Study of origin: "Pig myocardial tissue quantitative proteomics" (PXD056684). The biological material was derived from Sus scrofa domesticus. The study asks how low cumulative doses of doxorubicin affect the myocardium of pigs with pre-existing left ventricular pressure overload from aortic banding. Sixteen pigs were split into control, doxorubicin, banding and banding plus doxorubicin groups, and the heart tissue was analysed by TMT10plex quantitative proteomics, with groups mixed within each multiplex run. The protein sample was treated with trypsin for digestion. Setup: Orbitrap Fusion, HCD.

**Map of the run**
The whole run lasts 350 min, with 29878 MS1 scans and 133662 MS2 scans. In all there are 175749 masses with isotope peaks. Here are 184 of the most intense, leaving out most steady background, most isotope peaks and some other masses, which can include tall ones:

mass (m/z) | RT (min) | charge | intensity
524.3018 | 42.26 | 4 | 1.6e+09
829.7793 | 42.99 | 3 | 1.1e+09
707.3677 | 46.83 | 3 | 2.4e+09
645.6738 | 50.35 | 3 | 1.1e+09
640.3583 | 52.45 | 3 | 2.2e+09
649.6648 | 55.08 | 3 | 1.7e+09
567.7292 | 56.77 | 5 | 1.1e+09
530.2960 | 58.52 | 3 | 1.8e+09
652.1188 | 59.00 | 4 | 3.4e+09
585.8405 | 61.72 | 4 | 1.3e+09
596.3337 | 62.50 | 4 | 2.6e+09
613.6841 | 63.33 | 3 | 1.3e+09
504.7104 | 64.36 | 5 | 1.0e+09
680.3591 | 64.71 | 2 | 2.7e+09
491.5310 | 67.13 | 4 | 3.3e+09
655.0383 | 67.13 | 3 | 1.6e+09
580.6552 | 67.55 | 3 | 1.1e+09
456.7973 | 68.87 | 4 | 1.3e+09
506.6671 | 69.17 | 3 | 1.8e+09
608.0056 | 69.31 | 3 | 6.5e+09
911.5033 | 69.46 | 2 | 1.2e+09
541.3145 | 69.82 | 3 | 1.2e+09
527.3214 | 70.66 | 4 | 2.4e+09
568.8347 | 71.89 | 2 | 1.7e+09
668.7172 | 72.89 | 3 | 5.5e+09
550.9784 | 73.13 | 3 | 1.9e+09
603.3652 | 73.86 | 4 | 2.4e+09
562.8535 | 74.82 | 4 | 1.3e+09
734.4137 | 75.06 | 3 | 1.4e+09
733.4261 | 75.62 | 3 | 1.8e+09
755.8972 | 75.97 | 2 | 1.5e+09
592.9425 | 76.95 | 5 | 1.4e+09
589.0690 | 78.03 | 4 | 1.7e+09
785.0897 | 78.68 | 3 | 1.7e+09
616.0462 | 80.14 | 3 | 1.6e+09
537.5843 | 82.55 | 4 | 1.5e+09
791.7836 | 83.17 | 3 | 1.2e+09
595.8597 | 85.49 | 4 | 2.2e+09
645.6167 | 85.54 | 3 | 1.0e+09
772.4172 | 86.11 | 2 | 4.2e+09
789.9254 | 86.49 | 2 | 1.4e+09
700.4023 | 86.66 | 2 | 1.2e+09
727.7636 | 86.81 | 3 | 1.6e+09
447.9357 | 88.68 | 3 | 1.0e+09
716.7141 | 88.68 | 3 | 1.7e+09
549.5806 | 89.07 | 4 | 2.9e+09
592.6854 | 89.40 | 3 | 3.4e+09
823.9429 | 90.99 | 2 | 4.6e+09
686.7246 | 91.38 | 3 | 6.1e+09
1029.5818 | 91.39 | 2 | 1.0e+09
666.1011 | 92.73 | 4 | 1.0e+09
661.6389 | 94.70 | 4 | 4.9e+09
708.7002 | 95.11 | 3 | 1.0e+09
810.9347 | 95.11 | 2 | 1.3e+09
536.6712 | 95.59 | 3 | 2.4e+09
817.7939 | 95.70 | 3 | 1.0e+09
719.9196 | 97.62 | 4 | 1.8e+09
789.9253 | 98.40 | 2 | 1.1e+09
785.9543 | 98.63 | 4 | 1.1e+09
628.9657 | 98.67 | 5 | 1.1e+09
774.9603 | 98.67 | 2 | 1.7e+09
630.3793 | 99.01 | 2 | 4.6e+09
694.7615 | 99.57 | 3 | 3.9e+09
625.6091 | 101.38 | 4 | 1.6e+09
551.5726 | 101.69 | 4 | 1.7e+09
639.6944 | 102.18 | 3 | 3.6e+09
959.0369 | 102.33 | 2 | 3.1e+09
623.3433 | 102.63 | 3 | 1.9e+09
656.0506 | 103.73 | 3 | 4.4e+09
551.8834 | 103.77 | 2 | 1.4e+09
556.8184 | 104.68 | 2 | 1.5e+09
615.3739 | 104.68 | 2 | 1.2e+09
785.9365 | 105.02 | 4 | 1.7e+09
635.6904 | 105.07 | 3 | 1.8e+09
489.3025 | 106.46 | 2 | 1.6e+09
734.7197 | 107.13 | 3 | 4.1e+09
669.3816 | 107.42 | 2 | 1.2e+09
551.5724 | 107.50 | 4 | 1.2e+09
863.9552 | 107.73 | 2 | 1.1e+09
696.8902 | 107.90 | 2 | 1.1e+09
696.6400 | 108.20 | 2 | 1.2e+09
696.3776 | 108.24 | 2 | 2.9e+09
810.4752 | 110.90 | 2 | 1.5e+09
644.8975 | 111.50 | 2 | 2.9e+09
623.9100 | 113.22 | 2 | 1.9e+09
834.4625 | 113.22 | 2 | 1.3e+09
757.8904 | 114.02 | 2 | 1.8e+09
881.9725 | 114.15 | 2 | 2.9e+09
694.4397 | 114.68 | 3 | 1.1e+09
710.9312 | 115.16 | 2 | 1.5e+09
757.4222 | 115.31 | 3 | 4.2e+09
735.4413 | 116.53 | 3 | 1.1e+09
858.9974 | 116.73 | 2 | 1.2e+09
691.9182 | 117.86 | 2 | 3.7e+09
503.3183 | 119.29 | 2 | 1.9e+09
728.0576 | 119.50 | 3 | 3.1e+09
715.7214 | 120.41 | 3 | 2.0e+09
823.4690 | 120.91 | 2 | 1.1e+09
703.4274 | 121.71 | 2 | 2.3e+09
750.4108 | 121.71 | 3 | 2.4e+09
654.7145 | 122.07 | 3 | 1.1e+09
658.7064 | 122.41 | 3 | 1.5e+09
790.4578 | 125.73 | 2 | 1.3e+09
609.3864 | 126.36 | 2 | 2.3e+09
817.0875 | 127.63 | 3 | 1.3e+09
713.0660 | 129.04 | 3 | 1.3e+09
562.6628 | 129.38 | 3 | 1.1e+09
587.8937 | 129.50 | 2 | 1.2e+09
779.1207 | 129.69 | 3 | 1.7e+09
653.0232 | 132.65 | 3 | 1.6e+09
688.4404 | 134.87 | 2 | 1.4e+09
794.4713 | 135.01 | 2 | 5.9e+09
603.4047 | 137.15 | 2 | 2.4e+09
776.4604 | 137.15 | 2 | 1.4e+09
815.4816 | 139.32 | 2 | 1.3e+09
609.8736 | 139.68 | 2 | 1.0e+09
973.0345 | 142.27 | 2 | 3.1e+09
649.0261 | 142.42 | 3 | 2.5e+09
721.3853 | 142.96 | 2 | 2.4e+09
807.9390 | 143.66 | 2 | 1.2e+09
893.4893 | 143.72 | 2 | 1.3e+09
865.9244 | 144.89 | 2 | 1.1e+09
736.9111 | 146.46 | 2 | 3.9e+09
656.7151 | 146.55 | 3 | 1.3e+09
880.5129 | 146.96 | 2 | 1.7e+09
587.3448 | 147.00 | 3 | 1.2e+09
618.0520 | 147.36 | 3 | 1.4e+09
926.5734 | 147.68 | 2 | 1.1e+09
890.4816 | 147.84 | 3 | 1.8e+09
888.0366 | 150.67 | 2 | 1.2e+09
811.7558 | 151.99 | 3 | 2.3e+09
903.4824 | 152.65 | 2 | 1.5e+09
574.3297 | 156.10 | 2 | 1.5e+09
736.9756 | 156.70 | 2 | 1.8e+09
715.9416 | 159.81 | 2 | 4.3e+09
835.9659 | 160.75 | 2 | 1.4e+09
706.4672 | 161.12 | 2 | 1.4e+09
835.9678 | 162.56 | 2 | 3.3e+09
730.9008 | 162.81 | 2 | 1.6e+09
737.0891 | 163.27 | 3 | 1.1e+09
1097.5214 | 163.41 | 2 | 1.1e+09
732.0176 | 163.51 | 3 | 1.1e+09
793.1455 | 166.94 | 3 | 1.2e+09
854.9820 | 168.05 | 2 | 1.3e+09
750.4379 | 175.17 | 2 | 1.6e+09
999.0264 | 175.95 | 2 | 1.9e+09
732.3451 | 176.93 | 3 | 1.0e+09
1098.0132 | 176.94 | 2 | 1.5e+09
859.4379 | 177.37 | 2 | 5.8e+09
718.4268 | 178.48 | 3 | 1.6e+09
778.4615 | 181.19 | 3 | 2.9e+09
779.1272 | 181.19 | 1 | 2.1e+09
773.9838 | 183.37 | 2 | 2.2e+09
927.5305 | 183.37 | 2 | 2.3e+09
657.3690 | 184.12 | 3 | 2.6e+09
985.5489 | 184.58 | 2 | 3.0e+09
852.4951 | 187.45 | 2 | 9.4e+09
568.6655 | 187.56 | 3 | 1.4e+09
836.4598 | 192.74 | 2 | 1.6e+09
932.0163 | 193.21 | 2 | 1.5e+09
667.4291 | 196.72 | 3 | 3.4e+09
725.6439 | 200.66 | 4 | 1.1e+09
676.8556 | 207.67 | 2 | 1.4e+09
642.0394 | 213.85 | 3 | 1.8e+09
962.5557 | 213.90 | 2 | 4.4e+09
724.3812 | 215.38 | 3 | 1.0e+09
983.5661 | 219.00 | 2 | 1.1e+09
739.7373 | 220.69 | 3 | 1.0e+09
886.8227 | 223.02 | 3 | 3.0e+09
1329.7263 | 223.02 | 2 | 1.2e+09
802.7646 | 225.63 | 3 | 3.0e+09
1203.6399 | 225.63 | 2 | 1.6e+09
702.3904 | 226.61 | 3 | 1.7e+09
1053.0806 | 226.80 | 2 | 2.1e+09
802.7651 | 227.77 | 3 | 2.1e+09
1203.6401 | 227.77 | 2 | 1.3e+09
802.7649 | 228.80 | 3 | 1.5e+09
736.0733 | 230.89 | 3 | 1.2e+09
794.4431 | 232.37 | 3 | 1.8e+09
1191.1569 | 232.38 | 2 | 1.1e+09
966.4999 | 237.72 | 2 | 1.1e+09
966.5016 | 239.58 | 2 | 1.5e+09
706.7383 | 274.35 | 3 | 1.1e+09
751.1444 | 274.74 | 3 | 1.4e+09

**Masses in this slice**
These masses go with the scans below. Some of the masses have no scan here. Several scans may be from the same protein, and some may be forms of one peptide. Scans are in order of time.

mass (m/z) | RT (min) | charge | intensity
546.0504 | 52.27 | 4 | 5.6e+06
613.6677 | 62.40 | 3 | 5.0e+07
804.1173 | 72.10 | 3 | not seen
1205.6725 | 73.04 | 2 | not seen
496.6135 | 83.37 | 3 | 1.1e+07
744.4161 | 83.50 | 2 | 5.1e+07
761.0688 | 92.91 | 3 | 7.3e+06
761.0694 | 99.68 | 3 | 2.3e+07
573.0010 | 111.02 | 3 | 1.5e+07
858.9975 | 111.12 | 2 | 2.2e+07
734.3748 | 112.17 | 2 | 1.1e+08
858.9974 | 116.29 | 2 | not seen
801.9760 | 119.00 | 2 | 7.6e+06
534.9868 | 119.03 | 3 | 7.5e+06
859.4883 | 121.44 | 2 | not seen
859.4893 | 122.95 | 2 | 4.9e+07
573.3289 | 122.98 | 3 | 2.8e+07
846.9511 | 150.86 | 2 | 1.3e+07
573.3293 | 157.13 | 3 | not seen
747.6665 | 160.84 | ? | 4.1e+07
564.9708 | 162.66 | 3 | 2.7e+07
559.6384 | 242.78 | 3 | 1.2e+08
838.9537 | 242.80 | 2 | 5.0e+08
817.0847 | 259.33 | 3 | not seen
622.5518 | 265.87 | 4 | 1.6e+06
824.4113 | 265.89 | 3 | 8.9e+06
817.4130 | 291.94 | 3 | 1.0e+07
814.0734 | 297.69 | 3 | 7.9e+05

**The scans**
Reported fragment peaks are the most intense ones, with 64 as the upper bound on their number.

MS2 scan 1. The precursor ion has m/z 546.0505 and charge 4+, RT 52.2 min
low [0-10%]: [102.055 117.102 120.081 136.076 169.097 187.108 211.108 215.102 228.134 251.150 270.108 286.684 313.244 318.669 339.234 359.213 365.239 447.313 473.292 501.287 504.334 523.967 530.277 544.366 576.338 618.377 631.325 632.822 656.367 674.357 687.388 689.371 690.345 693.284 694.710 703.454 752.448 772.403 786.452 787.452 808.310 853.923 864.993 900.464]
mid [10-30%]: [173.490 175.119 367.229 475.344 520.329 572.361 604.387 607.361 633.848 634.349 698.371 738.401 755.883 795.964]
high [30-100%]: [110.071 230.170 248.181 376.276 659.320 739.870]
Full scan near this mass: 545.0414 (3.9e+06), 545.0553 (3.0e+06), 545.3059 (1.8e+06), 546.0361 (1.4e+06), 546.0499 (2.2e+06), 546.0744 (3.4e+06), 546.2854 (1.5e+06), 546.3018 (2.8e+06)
Fragment matches:
imm E: 102.055
imm Y: 136.076
a2: 187.108
b2: 215.102
tag ion: 230.170
b3^2+: 286.684
y1: 376.276
y2: 475.344
a3: 544.366
b3: 572.361
y3: 604.387
y8^2+: 633.848
y8^2+ M+1: 634.349
y12^3+: 656.367
internal DK(+229.16)VD: 687.388
y9-H2O^2+: 689.371
y13^3+: 694.710
y9^2+: 698.371
y4: 703.454
b10^2+: 739.870
y10^2+: 755.883
b5: 786.452
b12^2+: 853.923
Candidate: VDK(+229.16)VDEERYDVEVK(+229.16)
Estimated probability: 0.99
From: Troponin I, cardiac muscle (A0A8D0ZJE9)

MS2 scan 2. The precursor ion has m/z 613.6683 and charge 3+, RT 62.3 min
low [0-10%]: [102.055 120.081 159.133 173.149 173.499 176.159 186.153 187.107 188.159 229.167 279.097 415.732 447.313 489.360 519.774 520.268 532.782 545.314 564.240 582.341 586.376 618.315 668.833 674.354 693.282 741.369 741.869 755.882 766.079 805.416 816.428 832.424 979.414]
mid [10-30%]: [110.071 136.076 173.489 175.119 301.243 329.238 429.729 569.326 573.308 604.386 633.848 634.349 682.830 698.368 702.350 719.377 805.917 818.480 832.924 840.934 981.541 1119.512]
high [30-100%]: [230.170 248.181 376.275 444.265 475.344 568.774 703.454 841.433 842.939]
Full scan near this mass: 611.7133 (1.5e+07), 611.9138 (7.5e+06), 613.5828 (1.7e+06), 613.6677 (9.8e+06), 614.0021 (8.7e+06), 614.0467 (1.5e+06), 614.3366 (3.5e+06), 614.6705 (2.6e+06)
Against scan 1, the neutral mass is about 342.19 Da lighter. The peaks in common include scan 1's y1, y2, y3, y4, y8^2+, y9^2+ and y10^2+. Shifted by that mass, divided by the ion's charge: that scan's b5 to 444.265 (b2 here), b10^2+ to 568.774 (b7^2+ here), b12^2+ to 682.830 (b9^2+ here).
Fragment matches:
imm E: 102.055
imm Y: 136.076
tag ion: 230.170
internal YD: 279.097
a1: 301.243
b1: 329.238
y1: 376.275
b5^2+: 429.729
b2: 444.265
y2: 475.344
a3: 545.314
internal ERYD: 564.240
b7^2+: 568.774
y7^2+: 569.326
b3: 573.308
y3-H2O: 586.376
y3: 604.386
y8^2+: 633.848
y8^2+ M+1: 634.349
a4: 674.354
b9^2+: 682.830
y9^2+: 698.368
b4: 702.350
y4: 703.454
y10^2+: 755.882
y5: 818.480
b5-NH3: 841.433
y6: 981.541
b7-NH3: 1119.512
Candidate: (+229.16)-VDEERYDVEVK(+229.16)
Estimated probability: 0.99
From: Troponin I, cardiac muscle (A0A8D0ZJE9)

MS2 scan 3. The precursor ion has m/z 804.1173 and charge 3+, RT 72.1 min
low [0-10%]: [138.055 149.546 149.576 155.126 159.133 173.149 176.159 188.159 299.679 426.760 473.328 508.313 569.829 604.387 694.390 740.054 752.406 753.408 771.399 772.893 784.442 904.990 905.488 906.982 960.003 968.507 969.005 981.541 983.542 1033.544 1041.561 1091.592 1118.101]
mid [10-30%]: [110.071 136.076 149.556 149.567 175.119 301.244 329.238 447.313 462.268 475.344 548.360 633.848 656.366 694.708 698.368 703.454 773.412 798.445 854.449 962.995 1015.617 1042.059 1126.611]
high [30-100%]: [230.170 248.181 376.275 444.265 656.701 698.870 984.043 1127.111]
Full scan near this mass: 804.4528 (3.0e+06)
Against scan 1, this peptide measures about 229.16 Da heavier. The peaks in common include that scan's y1, y2, y3, y4, y8^2+, y9^2+, y12^3+ and y13^3+. Shifted by that mass, divided by the ion's charge: that scan's b2 to 444.265, b5 to 1015.617, b10^2+ to 854.449, b12^2+ to 968.507.
Fragment matches:
imm Y: 136.076
tag ion: 230.170
a1: 301.244
b1: 329.238
y1: 376.275
b2: 444.265
y2: 475.344
b5^2+: 508.313
y3: 604.387
y8^2+: 633.848
y12^3+: 656.366
y12^3+ M+1: 656.701
y13^3+: 694.708
y9^2+: 698.368
y9^2+ M+1: 698.870
y4: 703.454
precursor-NH3^3+: 798.445
b10^2+: 854.449
b12^2+: 968.507
b12^2+ M+1: 969.005
y6: 981.541
y12^2+: 984.043
b5: 1015.617
y13^2+: 1041.561
Candidate: (+229.16)-VDK(+229.16)VDEERYDVEVK(+229.16)
Estimated probability: 0.99
From: Troponin I, cardiac muscle (A0A8D0ZJE9)

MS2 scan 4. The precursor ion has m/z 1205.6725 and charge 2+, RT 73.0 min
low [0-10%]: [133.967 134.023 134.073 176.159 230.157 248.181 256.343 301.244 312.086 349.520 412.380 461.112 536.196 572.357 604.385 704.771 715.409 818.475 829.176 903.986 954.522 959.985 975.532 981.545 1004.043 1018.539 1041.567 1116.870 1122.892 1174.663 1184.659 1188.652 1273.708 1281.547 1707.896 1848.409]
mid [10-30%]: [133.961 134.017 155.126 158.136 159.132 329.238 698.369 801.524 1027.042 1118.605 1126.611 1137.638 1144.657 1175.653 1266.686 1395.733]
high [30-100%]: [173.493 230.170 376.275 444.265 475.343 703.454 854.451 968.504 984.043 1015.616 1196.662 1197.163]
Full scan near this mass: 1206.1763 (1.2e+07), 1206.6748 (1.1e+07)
The same neutral mass as scan 3, at another charge. Recurring here: scan 3's y1, y2, y3, y4, y6, y9^2+, y12^2+ and y13^2+.
Fragment matches:
tag ion: 230.170
a1: 301.244
b1: 329.238
y1: 376.275
b2: 444.265
y2: 475.343
internal DK(+229.16)V: 572.357
y3: 604.385
y9^2+: 698.369
y4: 703.454
b8^2+: 715.409
b3: 801.524
y5: 818.475
b10^2+: 854.451
b11^2+: 903.986
b12-NH3^2+: 959.985
b12^2+: 968.504
y12-NH3^2+: 975.532
y6: 981.545
y12^2+: 984.043
b5: 1015.616
y13^2+: 1041.567
y7: 1137.638
b6: 1144.657
precursor-H2O^2+: 1196.662
precursor-NH3^2+: 1197.163
y8: 1266.686
b7: 1273.708
y9: 1395.733
b10: 1707.896
Candidate: (+229.16)-VDK(+229.16)VDEERYDVEVK(+229.16)
Estimated probability: 0.99
From: Troponin I, cardiac muscle (A0A8D0ZJE9)

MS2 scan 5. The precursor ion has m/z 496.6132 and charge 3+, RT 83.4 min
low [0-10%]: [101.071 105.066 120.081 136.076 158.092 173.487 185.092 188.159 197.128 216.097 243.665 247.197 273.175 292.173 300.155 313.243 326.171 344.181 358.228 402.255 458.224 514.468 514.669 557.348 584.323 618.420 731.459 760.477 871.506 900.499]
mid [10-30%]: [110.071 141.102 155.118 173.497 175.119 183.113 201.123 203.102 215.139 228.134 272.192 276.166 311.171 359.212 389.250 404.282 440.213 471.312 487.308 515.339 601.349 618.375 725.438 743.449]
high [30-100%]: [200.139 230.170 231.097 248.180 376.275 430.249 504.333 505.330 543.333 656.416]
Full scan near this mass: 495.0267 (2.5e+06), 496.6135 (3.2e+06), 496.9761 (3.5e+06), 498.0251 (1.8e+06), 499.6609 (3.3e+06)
Fragment matches:
imm Q: 101.071
a2: 200.139
b2: 228.134
tag ion: 230.170
internal IAD: 300.155
b3-H2O: 311.171
internal ITE-H2O: 326.171
internal ITE: 344.181
y1: 376.275
b4-H2O: 440.213
b4: 458.224
y2-NH3: 487.308
y2: 504.333
y3-NH3: 601.349
y3: 618.375
y4: 731.459
y6-NH3: 900.499
Candidate: NITEIADLNQK(+229.16)
Estimated probability: 0.99
From: Troponin I, cardiac muscle (A0A8D0ZJE9)

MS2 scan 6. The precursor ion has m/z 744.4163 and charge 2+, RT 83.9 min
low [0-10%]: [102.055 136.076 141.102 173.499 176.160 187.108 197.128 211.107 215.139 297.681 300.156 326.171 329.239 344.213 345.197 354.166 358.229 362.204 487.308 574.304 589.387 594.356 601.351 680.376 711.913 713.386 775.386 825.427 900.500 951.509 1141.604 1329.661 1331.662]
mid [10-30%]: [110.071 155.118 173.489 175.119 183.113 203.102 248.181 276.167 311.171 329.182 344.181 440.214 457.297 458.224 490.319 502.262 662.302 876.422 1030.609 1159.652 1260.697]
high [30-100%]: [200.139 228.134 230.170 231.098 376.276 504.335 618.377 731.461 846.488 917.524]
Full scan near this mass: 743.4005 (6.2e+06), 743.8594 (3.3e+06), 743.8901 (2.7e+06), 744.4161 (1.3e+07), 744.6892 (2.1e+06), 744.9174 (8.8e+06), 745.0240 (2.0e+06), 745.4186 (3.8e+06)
Same neutral mass as scan 5, in a different charge state and at about the same time. The peaks in common include scan 5's b2, b4, y1, y2, y3 and y4.
Fragment matches:
imm E: 102.055
internal IT-H2O: 197.128
a2: 200.139
internal TE-CO: 203.102
b2-NH3: 211.107
internal IT: 215.139
b2: 228.134
tag ion: 230.170
internal TE: 231.098
internal IAD: 300.156
b3-H2O: 311.171
internal ITE-H2O: 326.171
b3: 329.182
internal ITE: 344.181
y1: 376.276
b4-H2O: 440.214
b4: 458.224
y2-NH3: 487.308
y2: 504.335
y3-NH3: 601.351
y3: 618.377
y4: 731.461
y5: 846.488
y6-NH3: 900.500
y6: 917.524
y7: 1030.609
y8: 1159.652
y9: 1260.697
Candidate: NITEIADLNQK(+229.16)
Estimated probability: 0.99
From: Troponin I, cardiac muscle (A0A8D0ZJE9)

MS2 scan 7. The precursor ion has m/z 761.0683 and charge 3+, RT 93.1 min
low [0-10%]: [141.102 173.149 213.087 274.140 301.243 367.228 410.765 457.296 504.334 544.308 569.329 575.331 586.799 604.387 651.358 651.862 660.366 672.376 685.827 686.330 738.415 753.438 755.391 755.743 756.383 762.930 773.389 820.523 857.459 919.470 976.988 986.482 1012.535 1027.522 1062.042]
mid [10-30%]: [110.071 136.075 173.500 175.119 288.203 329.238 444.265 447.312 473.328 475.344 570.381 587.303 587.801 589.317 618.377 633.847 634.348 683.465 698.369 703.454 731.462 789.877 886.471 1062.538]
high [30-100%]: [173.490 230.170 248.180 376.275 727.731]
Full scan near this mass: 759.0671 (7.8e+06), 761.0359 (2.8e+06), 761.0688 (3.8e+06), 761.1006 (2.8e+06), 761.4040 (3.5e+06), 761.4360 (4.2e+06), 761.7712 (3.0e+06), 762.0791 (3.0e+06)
Compared with scan 1, the neutral mass is about 100.01 Da heavier. Recurring here: that scan's y1, y2, y3, y4, y8^2+ and y9^2+. Shifted by that mass, divided by the ion's charge: scan 1's b3 to 672.376, b5 to 886.471, b10^2+ to 789.877.
Fragment matches:
imm Y: 136.075
tag ion: 230.170
a1: 301.243
b1: 329.238
y1: 376.275
b2: 444.265
y2: 475.344
y7^2+: 569.329
y3: 604.387
y8^2+: 633.847
y8^2+ M+1: 634.348
b3: 672.376
y9^2+: 698.369
y4: 703.454
b4-H2O: 753.438
precursor-NH3^3+: 755.391
b10^2+: 789.877
b5: 886.471
y12^2+: 919.470
y13^2+: 976.988
Candidate: (+229.16)-VDK(+100.02)VDEERYDVEVK(+229.16)
Estimated probability: 0.90
From: Troponin I, cardiac muscle (A0A8D0ZJE9)

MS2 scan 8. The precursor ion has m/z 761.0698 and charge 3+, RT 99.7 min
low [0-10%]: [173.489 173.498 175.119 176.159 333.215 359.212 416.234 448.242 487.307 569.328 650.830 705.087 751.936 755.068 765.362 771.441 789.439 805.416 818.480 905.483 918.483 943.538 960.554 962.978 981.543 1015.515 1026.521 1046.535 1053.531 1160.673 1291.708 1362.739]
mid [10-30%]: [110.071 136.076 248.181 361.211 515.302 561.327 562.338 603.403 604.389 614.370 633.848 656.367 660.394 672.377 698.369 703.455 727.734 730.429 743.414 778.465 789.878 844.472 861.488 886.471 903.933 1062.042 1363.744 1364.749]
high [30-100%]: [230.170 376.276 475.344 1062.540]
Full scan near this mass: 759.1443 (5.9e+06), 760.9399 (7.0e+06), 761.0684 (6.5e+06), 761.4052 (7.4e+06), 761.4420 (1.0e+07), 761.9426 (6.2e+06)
Same precursor as scan 7, but 7 min later. Shared peaks include that scan's b10^2+, y1, y2, y3, y4, y7^2+, y8^2+ and y9^2+.
Fragment matches:
imm Y: 136.076
tag ion: 230.170
y1: 376.276
y2: 475.344
y7^2+: 569.328
y3: 604.389
y8^2+: 633.848
b8^2+: 650.830
b3: 672.377
y9^2+: 698.369
y4: 703.455
precursor-H2O^3+: 755.068
b4: 771.441
b10^2+: 789.878
y11^2+: 805.416
y5: 818.480
b5: 886.471
b12^2+: 903.933
y6: 981.543
b6: 1015.515
Candidate: (+229.16)-VDK(+100.02)VDEERYDVEVK(+229.16)
Estimated probability: 0.90
From: Troponin I, cardiac muscle (A0A8D0ZJE9)

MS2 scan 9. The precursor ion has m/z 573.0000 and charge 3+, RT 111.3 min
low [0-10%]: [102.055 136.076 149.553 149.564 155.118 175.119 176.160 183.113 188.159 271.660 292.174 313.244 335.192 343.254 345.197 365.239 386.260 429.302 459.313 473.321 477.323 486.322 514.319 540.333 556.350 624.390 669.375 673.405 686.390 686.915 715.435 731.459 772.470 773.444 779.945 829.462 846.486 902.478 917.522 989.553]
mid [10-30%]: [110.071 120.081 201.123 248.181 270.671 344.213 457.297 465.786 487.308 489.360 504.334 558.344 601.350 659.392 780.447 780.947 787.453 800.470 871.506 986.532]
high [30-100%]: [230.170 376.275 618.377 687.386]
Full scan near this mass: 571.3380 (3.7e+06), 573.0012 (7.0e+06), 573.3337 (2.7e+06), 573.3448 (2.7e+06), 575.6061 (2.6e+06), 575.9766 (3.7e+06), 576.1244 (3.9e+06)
Relative to scan 6, the neutral mass is about 229.16 Da heavier. Shared peaks include scan 6's y1, y2, y3, y4, y5 and y6. Moved by the same mass: that scan's b2 to 457.297, b3 to 558.344, b4 to 687.386.
Fragment matches:
imm E: 102.055
tag ion: 230.170
b1: 344.213
y1: 376.275
a2: 429.302
b2: 457.297
y2-H2O: 486.322
y2-NH3: 487.308
y2: 504.334
b3-H2O: 540.333
b3: 558.344
y3-NH3: 601.350
y3: 618.377
a4: 659.392
b4-H2O: 669.375
b4: 687.386
y4: 731.459
a5: 772.470
b5: 800.470
y5-NH3: 829.462
y5: 846.486
b6: 871.506
y6: 917.522
b7: 986.532
Candidate: (+229.16)-NITEIADLNQK(+229.16)
Estimated probability: 0.99
From: Troponin I, cardiac muscle (A0A8D0ZJE9)

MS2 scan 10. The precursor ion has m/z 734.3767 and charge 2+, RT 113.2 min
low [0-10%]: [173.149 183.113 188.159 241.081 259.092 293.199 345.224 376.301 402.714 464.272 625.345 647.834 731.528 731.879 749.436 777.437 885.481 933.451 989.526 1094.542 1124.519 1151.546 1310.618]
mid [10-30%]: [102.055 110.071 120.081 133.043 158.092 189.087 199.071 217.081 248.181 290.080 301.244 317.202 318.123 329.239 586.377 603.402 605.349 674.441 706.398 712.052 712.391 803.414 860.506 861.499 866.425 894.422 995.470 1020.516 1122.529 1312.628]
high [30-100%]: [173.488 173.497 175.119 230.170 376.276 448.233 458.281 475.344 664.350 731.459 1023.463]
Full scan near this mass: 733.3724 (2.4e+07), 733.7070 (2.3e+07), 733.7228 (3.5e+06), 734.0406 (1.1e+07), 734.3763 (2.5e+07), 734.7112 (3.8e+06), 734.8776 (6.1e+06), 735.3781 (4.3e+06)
Fragment matches:
imm E: 102.055
imm F: 120.081
imm C(cam): 133.043
y1-NH3: 158.092
y1: 175.119
tag ion: 230.170
b1: 317.202
y2-NH3: 318.123
y3: 448.233
b2: 464.272
b4: 664.350
a5: 749.436
b5: 777.437
y7: 933.451
b7: 1020.516
y9: 1151.546
Candidate: (+229.16)-SFAELQDLC(+57.02)R
Estimated probability: 0.99
From: Troponin I, cardiac muscle (A0A8D0ZJE9)

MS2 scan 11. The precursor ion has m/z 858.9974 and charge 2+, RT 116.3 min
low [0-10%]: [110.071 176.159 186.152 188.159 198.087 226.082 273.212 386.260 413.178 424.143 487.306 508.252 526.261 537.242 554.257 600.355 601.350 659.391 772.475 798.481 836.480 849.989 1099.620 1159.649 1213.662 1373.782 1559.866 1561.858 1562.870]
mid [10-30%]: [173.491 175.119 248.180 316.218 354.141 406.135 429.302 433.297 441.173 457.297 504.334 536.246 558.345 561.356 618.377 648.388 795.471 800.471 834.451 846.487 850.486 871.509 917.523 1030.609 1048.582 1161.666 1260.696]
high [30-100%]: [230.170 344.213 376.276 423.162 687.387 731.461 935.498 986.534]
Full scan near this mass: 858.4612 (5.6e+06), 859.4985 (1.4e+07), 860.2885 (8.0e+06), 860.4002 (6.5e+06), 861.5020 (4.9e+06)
Same neutral mass as scan 9, in a different charge state, but 5 min later. Recurring here: that scan's b6, b7, y1, y2, y3, y4, y5 and y6.
Fragment matches:
tag ion: 230.170
a1: 316.218
b1: 344.213
y1: 376.276
a2: 429.302
b2: 457.297
y2-NH3: 487.306
y2: 504.334
b3: 558.345
y3-NH3: 601.350
y3: 618.377
a4: 659.391
b4: 687.387
y4: 731.461
a5: 772.475
b5: 800.471
y5: 846.487
precursor-H2O^2+: 849.989
precursor-NH3^2+: 850.486
b6: 871.509
y6: 917.523
b7: 986.534
y7: 1030.609
b8: 1099.620
y8: 1159.649
b9: 1213.662
y9: 1260.696
y10: 1373.782
Candidate: (+229.16)-NITEIADLNQK(+229.16)
Estimated probability: 0.99
From: Troponin I, cardiac muscle (A0A8D0ZJE9)

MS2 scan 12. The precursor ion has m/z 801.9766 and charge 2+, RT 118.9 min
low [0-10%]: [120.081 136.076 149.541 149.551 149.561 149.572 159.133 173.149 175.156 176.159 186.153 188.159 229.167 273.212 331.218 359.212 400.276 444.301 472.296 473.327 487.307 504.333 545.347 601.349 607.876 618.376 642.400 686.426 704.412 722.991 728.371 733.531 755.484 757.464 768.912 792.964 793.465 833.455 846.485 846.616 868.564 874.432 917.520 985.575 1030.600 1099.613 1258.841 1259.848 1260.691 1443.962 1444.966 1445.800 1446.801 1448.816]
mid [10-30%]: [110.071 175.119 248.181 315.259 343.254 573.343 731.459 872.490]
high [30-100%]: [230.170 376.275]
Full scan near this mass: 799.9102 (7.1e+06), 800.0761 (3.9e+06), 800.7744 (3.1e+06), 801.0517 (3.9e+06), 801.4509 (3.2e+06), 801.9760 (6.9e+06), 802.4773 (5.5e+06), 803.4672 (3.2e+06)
Compared with scan 9, the neutral mass is about 114.04 Da lighter. Shared peaks include scan 9's y1, y2, y3, y4, y5 and y6. Moved by the same mass: that scan's b2 to 343.254 (b1 here), b3 to 444.301 (b2 here), b4 to 573.343 (b3 here), b5 to 686.426 (b4 here), b6 to 757.464 (b5 here).
Fragment matches:
tag ion: 230.170
a1: 315.259
b1: 343.254
y1: 376.275
b2: 444.301
y2-NH3: 487.307
y2: 504.333
a3: 545.347
b3: 573.343
y3-NH3: 601.349
y3: 618.376
b4: 686.426
y4: 731.459
b5: 757.464
precursor-H2O^2+: 792.964
precursor-NH3^2+: 793.465
y5: 846.485
b6: 872.490
y6: 917.520
b7: 985.575
y7: 1030.600
b8: 1099.613
y9: 1260.691
Candidate: (+229.16)-ITEIADLNQK(+229.16)
Estimated probability: 0.99
From: Troponin I, cardiac muscle (A0A8D0ZJE9)

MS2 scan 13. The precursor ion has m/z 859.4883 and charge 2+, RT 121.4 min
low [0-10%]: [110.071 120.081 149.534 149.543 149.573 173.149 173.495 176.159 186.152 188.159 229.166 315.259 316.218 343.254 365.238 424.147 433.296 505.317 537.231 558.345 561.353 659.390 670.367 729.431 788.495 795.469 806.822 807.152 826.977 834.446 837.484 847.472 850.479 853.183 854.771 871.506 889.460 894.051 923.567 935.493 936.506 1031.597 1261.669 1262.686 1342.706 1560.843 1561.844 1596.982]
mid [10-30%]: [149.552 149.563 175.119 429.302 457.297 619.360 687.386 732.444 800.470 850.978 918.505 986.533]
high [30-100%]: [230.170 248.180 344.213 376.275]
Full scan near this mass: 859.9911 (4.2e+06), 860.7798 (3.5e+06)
Relative to scan 11, this peptide measures about 0.98 Da heavier. Shared peaks include scan 11's b1, b2, b3, b4, b5, b6, b7 and y1. Moved by the same mass: scan 11's y2 to 505.317, y3 to 619.360, y4 to 732.444, y5 to 847.472, y6 to 918.505.
Fragment matches:
tag ion: 230.170
a1: 316.218
b1: 344.213
y1: 376.275
a2: 429.302
b2: 457.297
y2: 505.317
b3: 558.345
y3: 619.360
a4: 659.390
b4: 687.386
y4: 732.444
b5: 800.470
y5: 847.472
precursor-H2O^2+: 850.479
precursor-NH3^2+: 850.978
b6: 871.506
y6: 918.505
b7: 986.533
y7: 1031.597
b10: 1342.706
Candidate: (+229.16)-NITEIADLNQ(+0.98)K(+229.16)
Estimated probability: 0.99
From: Troponin I, cardiac muscle (A0A8D0ZJE9)

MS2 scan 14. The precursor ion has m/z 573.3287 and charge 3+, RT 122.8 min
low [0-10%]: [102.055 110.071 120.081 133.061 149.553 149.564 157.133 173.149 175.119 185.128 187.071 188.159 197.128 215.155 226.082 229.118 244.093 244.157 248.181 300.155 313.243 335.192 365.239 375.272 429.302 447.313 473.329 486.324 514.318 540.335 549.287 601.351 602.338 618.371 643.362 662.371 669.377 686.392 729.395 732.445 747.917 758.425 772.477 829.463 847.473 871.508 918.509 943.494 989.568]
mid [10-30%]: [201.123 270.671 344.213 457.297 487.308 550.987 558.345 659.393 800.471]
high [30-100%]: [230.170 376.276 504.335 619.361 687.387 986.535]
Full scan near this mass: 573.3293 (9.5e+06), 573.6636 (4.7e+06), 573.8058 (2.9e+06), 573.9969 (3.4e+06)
The same neutral mass as scan 13, in a different charge state. A modification may sit on another residue here, which would move the fragments between the two sites. Shared peaks include that scan's b5, b6, b7, y1, y3, y4, y5 and y6.
Fragment matches:
imm E: 102.055
internal IA-CO: 157.133
internal IA: 185.128
internal AD: 187.071
internal DL-CO: 201.123
internal DL: 229.118
tag ion: 230.170
internal N(+0.98)Q: 244.093
y2-NH3^2+: 244.157
internal IAD: 300.155
b1: 344.213
y1: 376.276
a2: 429.302
b2: 457.297
y2-H2O: 486.324
y2-NH3: 487.308
y2: 504.335
b3-H2O: 540.335
b3: 558.345
y3-H2O: 601.351
y3-NH3: 602.338
y3: 619.361
a4: 659.393
b4-H2O: 669.377
b4: 687.387
y4: 732.445
a5: 772.477
b5: 800.471
y5-H2O: 829.463
y5: 847.473
b6: 871.508
y6: 918.509
b7: 986.535
Candidate: (+229.16)-NITEIADLN(+0.98)QK(+229.16)
Estimated probability: 0.99
From: Troponin I, cardiac muscle (A0A8D0ZJE9)

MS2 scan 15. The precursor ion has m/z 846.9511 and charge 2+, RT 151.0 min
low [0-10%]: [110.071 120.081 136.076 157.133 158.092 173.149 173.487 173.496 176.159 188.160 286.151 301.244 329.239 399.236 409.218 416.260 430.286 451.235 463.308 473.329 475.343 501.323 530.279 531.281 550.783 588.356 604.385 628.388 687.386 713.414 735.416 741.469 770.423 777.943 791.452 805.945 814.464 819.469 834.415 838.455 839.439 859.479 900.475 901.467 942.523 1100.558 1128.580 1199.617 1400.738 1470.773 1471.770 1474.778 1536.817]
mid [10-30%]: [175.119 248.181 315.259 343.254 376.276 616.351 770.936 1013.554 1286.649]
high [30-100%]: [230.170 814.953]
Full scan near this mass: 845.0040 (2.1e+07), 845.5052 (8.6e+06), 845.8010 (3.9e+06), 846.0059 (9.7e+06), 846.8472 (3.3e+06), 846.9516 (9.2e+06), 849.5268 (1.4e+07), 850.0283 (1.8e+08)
Fragment matches:
y1-NH3: 158.092
y1: 175.119
tag ion: 230.170
y3-NH3: 286.151
a1: 315.259
b1: 343.254
y4-NH3: 399.236
y4: 416.260
b2: 430.286
a3: 473.329
b3: 501.323
a4: 588.356
b4: 616.351
b5: 687.386
b6-CH4SO: 770.423
precursor-CH4SO^2+: 814.953
b6: 834.415
y8: 859.479
b7-CH4SO: 901.467
y9-CH4SO: 942.523
y10-CH4SO: 1013.554
b9-CH4SO: 1100.558
y11-CH4SO: 1128.580
y12-CH4SO: 1199.617
y13-CH4SO: 1286.649
Candidate: (+229.16)-ISADAM(+15.99)MQALLGAR
Estimated probability: 0.98
From: Troponin I, cardiac muscle (A0A8D0ZJE9)

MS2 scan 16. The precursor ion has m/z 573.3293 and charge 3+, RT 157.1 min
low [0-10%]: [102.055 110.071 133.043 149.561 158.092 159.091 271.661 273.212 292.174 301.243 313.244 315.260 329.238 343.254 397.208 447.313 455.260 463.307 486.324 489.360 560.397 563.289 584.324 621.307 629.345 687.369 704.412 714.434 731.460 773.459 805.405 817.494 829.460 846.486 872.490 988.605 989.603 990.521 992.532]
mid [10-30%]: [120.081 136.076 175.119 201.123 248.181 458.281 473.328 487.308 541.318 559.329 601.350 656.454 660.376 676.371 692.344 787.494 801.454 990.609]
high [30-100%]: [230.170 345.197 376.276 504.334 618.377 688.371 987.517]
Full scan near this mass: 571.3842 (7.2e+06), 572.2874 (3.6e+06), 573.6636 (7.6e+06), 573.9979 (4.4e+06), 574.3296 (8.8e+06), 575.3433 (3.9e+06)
Compared with scan 11, this peptide measures about 0.99 Da heavier. The peaks in common include that scan's y1, y2, y3, y4 and y5. Moved by the same mass: that scan's b1 to 345.197, b2 to 458.281, b3 to 559.329, b4 to 688.371, b5 to 801.454.
Fragment matches:
imm E: 102.055
tag ion: 230.170
b1: 345.197
y1: 376.276
b2: 458.281
y2-H2O: 486.324
y2-NH3: 487.308
y2: 504.334
b3-H2O: 541.318
b3: 559.329
y3-NH3: 601.350
y3: 618.377
a4: 660.376
b4: 688.371
y4-NH3: 714.434
y4: 731.460
a5: 773.459
b5: 801.454
y5-NH3: 829.460
y5: 846.486
b6: 872.490
b7: 987.517
Candidate: (+229.16)-N(+0.98)ITEIADLNQK(+229.16)
Estimated probability: 0.99
From: Troponin I, cardiac muscle (A0A8D0ZJE9)

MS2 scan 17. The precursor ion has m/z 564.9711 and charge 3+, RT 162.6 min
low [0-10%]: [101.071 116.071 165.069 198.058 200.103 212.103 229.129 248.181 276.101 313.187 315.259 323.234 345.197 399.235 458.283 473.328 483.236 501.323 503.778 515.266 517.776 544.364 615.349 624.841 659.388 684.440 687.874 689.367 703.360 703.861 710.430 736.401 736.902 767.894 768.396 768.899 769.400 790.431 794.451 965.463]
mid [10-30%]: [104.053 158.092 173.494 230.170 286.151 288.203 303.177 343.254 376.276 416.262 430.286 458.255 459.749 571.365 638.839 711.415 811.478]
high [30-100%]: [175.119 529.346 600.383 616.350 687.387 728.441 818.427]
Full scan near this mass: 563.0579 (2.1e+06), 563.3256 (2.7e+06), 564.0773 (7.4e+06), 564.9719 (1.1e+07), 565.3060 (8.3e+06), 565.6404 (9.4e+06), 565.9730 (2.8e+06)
The same neutral mass as scan 15, in a different charge state, but 12 min later. A modification may sit on another residue here, which would move the fragments between the two sites. The peaks in common include scan 15's b1, b2, b3, b4, b5, y1 and y4.
Fragment matches:
imm Q: 101.071
imm M: 104.053
y1-NH3: 158.092
y1: 175.119
internal QA: 200.103
y2-NH3: 229.129
tag ion: 230.170
internal M(+15.99)Q: 276.101
y3-NH3: 286.151
y3: 303.177
internal QAL: 313.187
a1: 315.259
b1: 343.254
y4-NH3: 399.235
y4: 416.262
b2: 430.286
a3: 473.328
b3: 501.323
y5: 529.346
y6: 600.383
b4: 616.350
a5: 659.388
b5: 687.387
y7-NH3: 711.415
y7: 728.441
a6: 790.431
y8-CH4SO: 811.478
b6: 818.427
b7: 965.463
Candidate: (+229.16)-ISADAMM(+15.99)QALLGAR
Estimated probability: 0.98
From: Troponin I, cardiac muscle (A0A8D0ZJE9)

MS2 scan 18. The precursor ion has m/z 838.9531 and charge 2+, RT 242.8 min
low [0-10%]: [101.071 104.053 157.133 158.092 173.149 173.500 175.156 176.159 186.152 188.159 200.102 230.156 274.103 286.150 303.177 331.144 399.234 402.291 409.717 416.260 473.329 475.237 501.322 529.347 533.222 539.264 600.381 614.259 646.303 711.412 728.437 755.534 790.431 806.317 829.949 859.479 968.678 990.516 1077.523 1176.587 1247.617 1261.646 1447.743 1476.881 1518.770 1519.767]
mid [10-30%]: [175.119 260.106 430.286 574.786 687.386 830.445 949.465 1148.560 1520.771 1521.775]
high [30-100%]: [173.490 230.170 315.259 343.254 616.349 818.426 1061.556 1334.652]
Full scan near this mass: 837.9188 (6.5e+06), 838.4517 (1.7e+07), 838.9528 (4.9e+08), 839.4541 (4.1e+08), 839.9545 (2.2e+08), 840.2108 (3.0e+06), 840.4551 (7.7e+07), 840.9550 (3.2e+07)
Compared with scan 15, the neutral mass is about 16.00 Da lighter. Recurring here: that scan's b1, b2, b3, b4, b5, y1, y4 and y8. Moved by the same mass: scan 15's b6 to 818.426.
Fragment matches:
imm Q: 101.071
imm M: 104.053
y1-NH3: 158.092
y1: 175.119
internal QA: 200.102
tag ion: 230.170
internal MQ: 260.106
internal SAD: 274.103
y3-NH3: 286.150
y3: 303.177
a1: 315.259
internal MQA: 331.144
b1: 343.254
y4-NH3: 399.234
a2: 402.291
y4: 416.260
b2: 430.286
a3: 473.329
b3: 501.322
y5: 529.347
y6: 600.381
b4: 616.349
b5: 687.386
y7-NH3: 711.412
y7: 728.437
a6: 790.431
b6: 818.426
precursor-H2O^2+: 829.949
precursor-NH3^2+: 830.445
y8: 859.479
b7: 949.465
y9: 990.516
y10: 1061.556
b8: 1077.523
b9: 1148.560
y11: 1176.587
y12: 1247.617
b10: 1261.646
y13: 1334.652
Candidate: (+229.16)-ISADAMMQALLGAR
Estimated probability: 0.99
From: Troponin I, cardiac muscle (A0A8D0ZJE9)

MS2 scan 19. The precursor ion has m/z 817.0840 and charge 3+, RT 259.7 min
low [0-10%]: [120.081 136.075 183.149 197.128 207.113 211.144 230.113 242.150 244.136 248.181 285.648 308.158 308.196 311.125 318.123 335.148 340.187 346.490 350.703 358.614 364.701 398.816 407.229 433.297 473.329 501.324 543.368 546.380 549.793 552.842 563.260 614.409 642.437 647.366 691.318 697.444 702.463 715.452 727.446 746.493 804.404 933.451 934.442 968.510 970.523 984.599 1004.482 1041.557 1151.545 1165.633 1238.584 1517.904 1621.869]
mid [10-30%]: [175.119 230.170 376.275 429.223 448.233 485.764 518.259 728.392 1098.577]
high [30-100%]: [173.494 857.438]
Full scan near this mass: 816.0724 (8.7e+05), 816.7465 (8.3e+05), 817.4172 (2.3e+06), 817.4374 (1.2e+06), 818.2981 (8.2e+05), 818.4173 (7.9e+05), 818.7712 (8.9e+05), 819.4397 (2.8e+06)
Relative to scan 10, the neutral mass is about 981.49 Da heavier. The peaks in common include scan 10's y1, y3, y7 and y9.
Fragment matches:
imm F: 120.081
y1: 175.119
tag ion: 230.170
internal LAG: 242.150
y2-NH3: 318.123
y2: 335.148
internal PLE: 340.187
y3: 448.233
b2: 518.259
y4: 563.260
y5: 691.318
b4: 728.392
y6: 804.404
b5: 857.438
y7: 933.451
b6: 970.523
y8: 1004.482
b7: 1041.557
b8: 1098.577
y9: 1151.545
y10: 1238.584
Candidate: (+229.16)-C(+57.02)QPLELAGLSFAELQDLC(+57.02)R
Estimated probability: 0.99
From: Troponin I, cardiac muscle (A0A8D0ZJE9)

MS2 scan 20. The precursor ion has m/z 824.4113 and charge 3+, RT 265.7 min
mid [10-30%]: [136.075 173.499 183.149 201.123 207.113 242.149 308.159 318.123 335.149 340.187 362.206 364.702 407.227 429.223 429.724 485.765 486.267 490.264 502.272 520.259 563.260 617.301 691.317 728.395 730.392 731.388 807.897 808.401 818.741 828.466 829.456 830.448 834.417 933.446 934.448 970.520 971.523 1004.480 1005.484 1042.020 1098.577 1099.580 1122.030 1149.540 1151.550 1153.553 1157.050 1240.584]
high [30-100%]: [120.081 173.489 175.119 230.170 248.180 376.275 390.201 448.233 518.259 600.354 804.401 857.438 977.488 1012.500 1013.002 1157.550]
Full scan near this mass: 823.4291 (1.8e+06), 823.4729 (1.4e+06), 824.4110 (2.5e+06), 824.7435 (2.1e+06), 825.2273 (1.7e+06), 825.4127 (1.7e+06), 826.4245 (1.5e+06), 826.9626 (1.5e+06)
Fragment matches: no ion series assigned
Candidate: none found

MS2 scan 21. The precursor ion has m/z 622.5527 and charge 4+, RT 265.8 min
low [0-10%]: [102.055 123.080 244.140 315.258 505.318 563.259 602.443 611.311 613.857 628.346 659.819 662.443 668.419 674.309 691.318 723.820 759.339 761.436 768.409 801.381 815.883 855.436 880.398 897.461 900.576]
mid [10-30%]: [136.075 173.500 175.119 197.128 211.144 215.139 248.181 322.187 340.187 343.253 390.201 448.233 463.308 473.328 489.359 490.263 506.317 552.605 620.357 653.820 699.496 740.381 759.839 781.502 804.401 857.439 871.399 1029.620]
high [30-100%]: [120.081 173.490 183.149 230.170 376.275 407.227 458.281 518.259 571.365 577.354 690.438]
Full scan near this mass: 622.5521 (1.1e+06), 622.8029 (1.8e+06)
Relative to scan 19, this peptide measures about 37.95 Da heavier. The peaks in common include that scan's b2, b5, y1, y3, y4, y5 and y6.
Fragment matches:
imm E: 102.055
imm F: 120.081
y1: 175.119
tag ion: 230.170
internal PLE: 340.187
b1: 390.201
y3: 448.233
a2: 490.263
b2: 518.259
y4: 563.259
y5: 691.318
y12^2+: 723.820
y13^2+: 759.339
y13^2+ M+1: 759.839
y6: 804.401
y14^2+: 815.883
b5: 857.439
y15-H2O^2+: 871.399
y15^2+: 880.398
Candidate: (+229.16)-C(+57.02)QPLELAGLSFAELQDLC(+57.02)R with a calcium ion in place of two protons (+37.947 Da) (unlocalised)
Estimated probability: 0.90
From: Troponin I, cardiac muscle (A0A8D0ZJE9)

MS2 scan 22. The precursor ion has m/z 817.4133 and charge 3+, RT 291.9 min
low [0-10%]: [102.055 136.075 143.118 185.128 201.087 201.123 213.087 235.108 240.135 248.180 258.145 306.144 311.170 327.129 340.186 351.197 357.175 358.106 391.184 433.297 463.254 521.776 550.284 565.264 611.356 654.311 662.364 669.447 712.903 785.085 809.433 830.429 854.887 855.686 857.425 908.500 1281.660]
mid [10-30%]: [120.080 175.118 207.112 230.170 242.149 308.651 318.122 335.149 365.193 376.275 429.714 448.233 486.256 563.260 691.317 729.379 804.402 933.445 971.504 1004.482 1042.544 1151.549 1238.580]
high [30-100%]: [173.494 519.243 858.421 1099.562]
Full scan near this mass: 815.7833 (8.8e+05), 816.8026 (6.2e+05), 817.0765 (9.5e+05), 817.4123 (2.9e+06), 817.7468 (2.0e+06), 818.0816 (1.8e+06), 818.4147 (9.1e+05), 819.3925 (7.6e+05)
Compared with scan 19, this peptide measures about 0.99 Da heavier. Recurring here: that scan's y3, y4, y5, y6, y7, y8, y9 and y10. Moved by the same mass: that scan's b2 to 519.243, b4 to 729.379, b5 to 858.421, b6 to 971.504, b7 to 1042.544.
Fragment matches:
imm E: 102.055
imm F: 120.080
y1: 175.118
internal LA: 185.128
internal AE: 201.087
internal LS: 201.123
internal SF-CO: 207.112
tag ion: 230.170
internal SF: 235.108
internal GLS-H2O: 240.135
internal LQ: 242.149
internal GLS: 258.145
internal SFA: 306.144
y2-NH3: 318.122
y2: 335.149
internal Q(+0.98)PL: 340.186
internal LQD: 357.175
y3: 448.233
b2: 519.243
y4: 563.260
y5: 691.317
b4: 729.379
y6: 804.402
a5: 830.429
b5: 858.421
y7: 933.445
b6: 971.504
y8: 1004.482
b7: 1042.544
b8: 1099.562
y9: 1151.549
y10: 1238.580
b10-H2O: 1281.660
Candidate: (+229.16)-C(+57.02)Q(+0.98)PLELAGLSFAELQDLC(+57.02)R
Estimated probability: 0.99
From: Troponin I, cardiac muscle (A0A8D0ZJE9)

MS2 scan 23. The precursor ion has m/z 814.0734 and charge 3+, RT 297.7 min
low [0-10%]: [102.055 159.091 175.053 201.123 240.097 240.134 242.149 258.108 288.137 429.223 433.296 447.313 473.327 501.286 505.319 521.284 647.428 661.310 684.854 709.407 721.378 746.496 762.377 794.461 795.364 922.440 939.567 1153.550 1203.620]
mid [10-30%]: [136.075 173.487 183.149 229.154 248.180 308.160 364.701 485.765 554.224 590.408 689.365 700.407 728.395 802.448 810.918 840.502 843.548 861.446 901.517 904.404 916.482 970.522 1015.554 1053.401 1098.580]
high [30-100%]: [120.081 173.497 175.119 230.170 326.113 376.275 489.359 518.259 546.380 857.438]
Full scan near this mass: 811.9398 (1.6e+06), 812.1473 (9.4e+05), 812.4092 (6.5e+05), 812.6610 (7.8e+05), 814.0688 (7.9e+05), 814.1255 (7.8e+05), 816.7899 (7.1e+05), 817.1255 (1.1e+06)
Compared with scan 19, the neutral mass is about 9.03 Da lighter. Shared peaks include scan 19's b2, b4, b5, b6, b8 and y1. Shifted by that mass: scan 19's y2 to 326.113, y4 to 554.224, y6 to 795.364.
Fragment matches:
imm E: 102.055
imm F: 120.081
y1: 175.119
tag ion: 230.170
internal LAG: 242.149
y2: 326.113
b2: 518.259
y4: 554.224
b4: 728.395
y6: 795.364
b5: 857.438
b6: 970.522
b8: 1098.580
Candidate: (+229.16)-C(+57.02)QPLELAGLSFAELQDLC(+47.98)R
Estimated probability: 0.90
From: Troponin I, cardiac muscle (A0A8D0ZJE9)

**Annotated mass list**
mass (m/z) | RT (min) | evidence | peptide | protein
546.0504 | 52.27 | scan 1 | VDK(+229.16)VDEERYDVEVK(+229.16) | Troponin I, cardiac muscle (A0A8D0ZJE9)
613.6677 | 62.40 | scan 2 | (+229.16)-VDEERYDVEVK(+229.16) | Troponin I, cardiac muscle (A0A8D0ZJE9)
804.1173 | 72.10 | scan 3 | (+229.16)-VDK(+229.16)VDEERYDVEVK(+229.16) | Troponin I, cardiac muscle (A0A8D0ZJE9)
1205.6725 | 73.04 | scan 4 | (+229.16)-VDK(+229.16)VDEERYDVEVK(+229.16) | Troponin I, cardiac muscle (A0A8D0ZJE9)
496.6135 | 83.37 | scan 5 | NITEIADLNQK(+229.16) | Troponin I, cardiac muscle (A0A8D0ZJE9)
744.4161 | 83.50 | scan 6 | NITEIADLNQK(+229.16) | Troponin I, cardiac muscle (A0A8D0ZJE9)
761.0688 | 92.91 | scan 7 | (+229.16)-VDK(+100.02)VDEERYDVEVK(+229.16) | Troponin I, cardiac muscle (A0A8D0ZJE9)
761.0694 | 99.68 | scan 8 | (+229.16)-VDK(+100.02)VDEERYDVEVK(+229.16) | Troponin I, cardiac muscle (A0A8D0ZJE9)
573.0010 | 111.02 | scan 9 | (+229.16)-NITEIADLNQK(+229.16) | Troponin I, cardiac muscle (A0A8D0ZJE9)
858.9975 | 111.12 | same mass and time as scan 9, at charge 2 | (+229.16)-NITEIADLNQK(+229.16) | Troponin I, cardiac muscle (A0A8D0ZJE9)
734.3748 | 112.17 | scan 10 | (+229.16)-SFAELQDLC(+57.02)R | Troponin I, cardiac muscle (A0A8D0ZJE9)
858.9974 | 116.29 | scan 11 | (+229.16)-NITEIADLNQK(+229.16) | Troponin I, cardiac muscle (A0A8D0ZJE9)
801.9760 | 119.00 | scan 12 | (+229.16)-ITEIADLNQK(+229.16) | Troponin I, cardiac muscle (A0A8D0ZJE9)
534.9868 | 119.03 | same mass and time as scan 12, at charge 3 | (+229.16)-ITEIADLNQK(+229.16) | Troponin I, cardiac muscle (A0A8D0ZJE9)
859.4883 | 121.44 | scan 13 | (+229.16)-NITEIADLNQ(+0.98)K(+229.16) | Troponin I, cardiac muscle (A0A8D0ZJE9)
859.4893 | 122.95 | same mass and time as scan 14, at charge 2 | (+229.16)-NITEIADLN(+0.98)QK(+229.16) | Troponin I, cardiac muscle (A0A8D0ZJE9)
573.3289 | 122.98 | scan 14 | (+229.16)-NITEIADLN(+0.98)QK(+229.16) | Troponin I, cardiac muscle (A0A8D0ZJE9)
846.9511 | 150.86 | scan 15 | (+229.16)-ISADAM(+15.99)MQALLGAR | Troponin I, cardiac muscle (A0A8D0ZJE9)
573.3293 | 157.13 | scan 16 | (+229.16)-N(+0.98)ITEIADLNQK(+229.16) | Troponin I, cardiac muscle (A0A8D0ZJE9)
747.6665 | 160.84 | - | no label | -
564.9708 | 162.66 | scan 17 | (+229.16)-ISADAMM(+15.99)QALLGAR | Troponin I, cardiac muscle (A0A8D0ZJE9)
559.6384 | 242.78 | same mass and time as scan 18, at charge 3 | (+229.16)-ISADAMMQALLGAR | Troponin I, cardiac muscle (A0A8D0ZJE9)
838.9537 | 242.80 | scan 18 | (+229.16)-ISADAMMQALLGAR | Troponin I, cardiac muscle (A0A8D0ZJE9)
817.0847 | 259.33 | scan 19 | (+229.16)-C(+57.02)QPLELAGLSFAELQDLC(+57.02)R | Troponin I, cardiac muscle (A0A8D0ZJE9)
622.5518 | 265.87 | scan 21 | (+229.16)-C(+57.02)QPLELAGLSFAELQDLC(+57.02)R and a calcium ion in place of two protons (+37.947 Da), position not fixed by the fragments | Troponin I, cardiac muscle (A0A8D0ZJE9)
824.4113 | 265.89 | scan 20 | no label | -
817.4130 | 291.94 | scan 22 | (+229.16)-C(+57.02)Q(+0.98)PLELAGLSFAELQDLC(+57.02)R | Troponin I, cardiac muscle (A0A8D0ZJE9)
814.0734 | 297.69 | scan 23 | (+229.16)-C(+57.02)QPLELAGLSFAELQDLC(+47.98)R | Troponin I, cardiac muscle (A0A8D0ZJE9)

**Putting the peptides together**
- Scans 1, 2, 3, 4, 5, 6, 7, 8, 9, 10, 11, 12, 13, 14, 15, 16, 17, 18, 19, 21, 22 and 23: 7 peptides of Troponin I, cardiac muscle (A0A8D0ZJE9). These scans cover residues 143-161, 167-180, 184-194 and 212-225 of its 273 residues.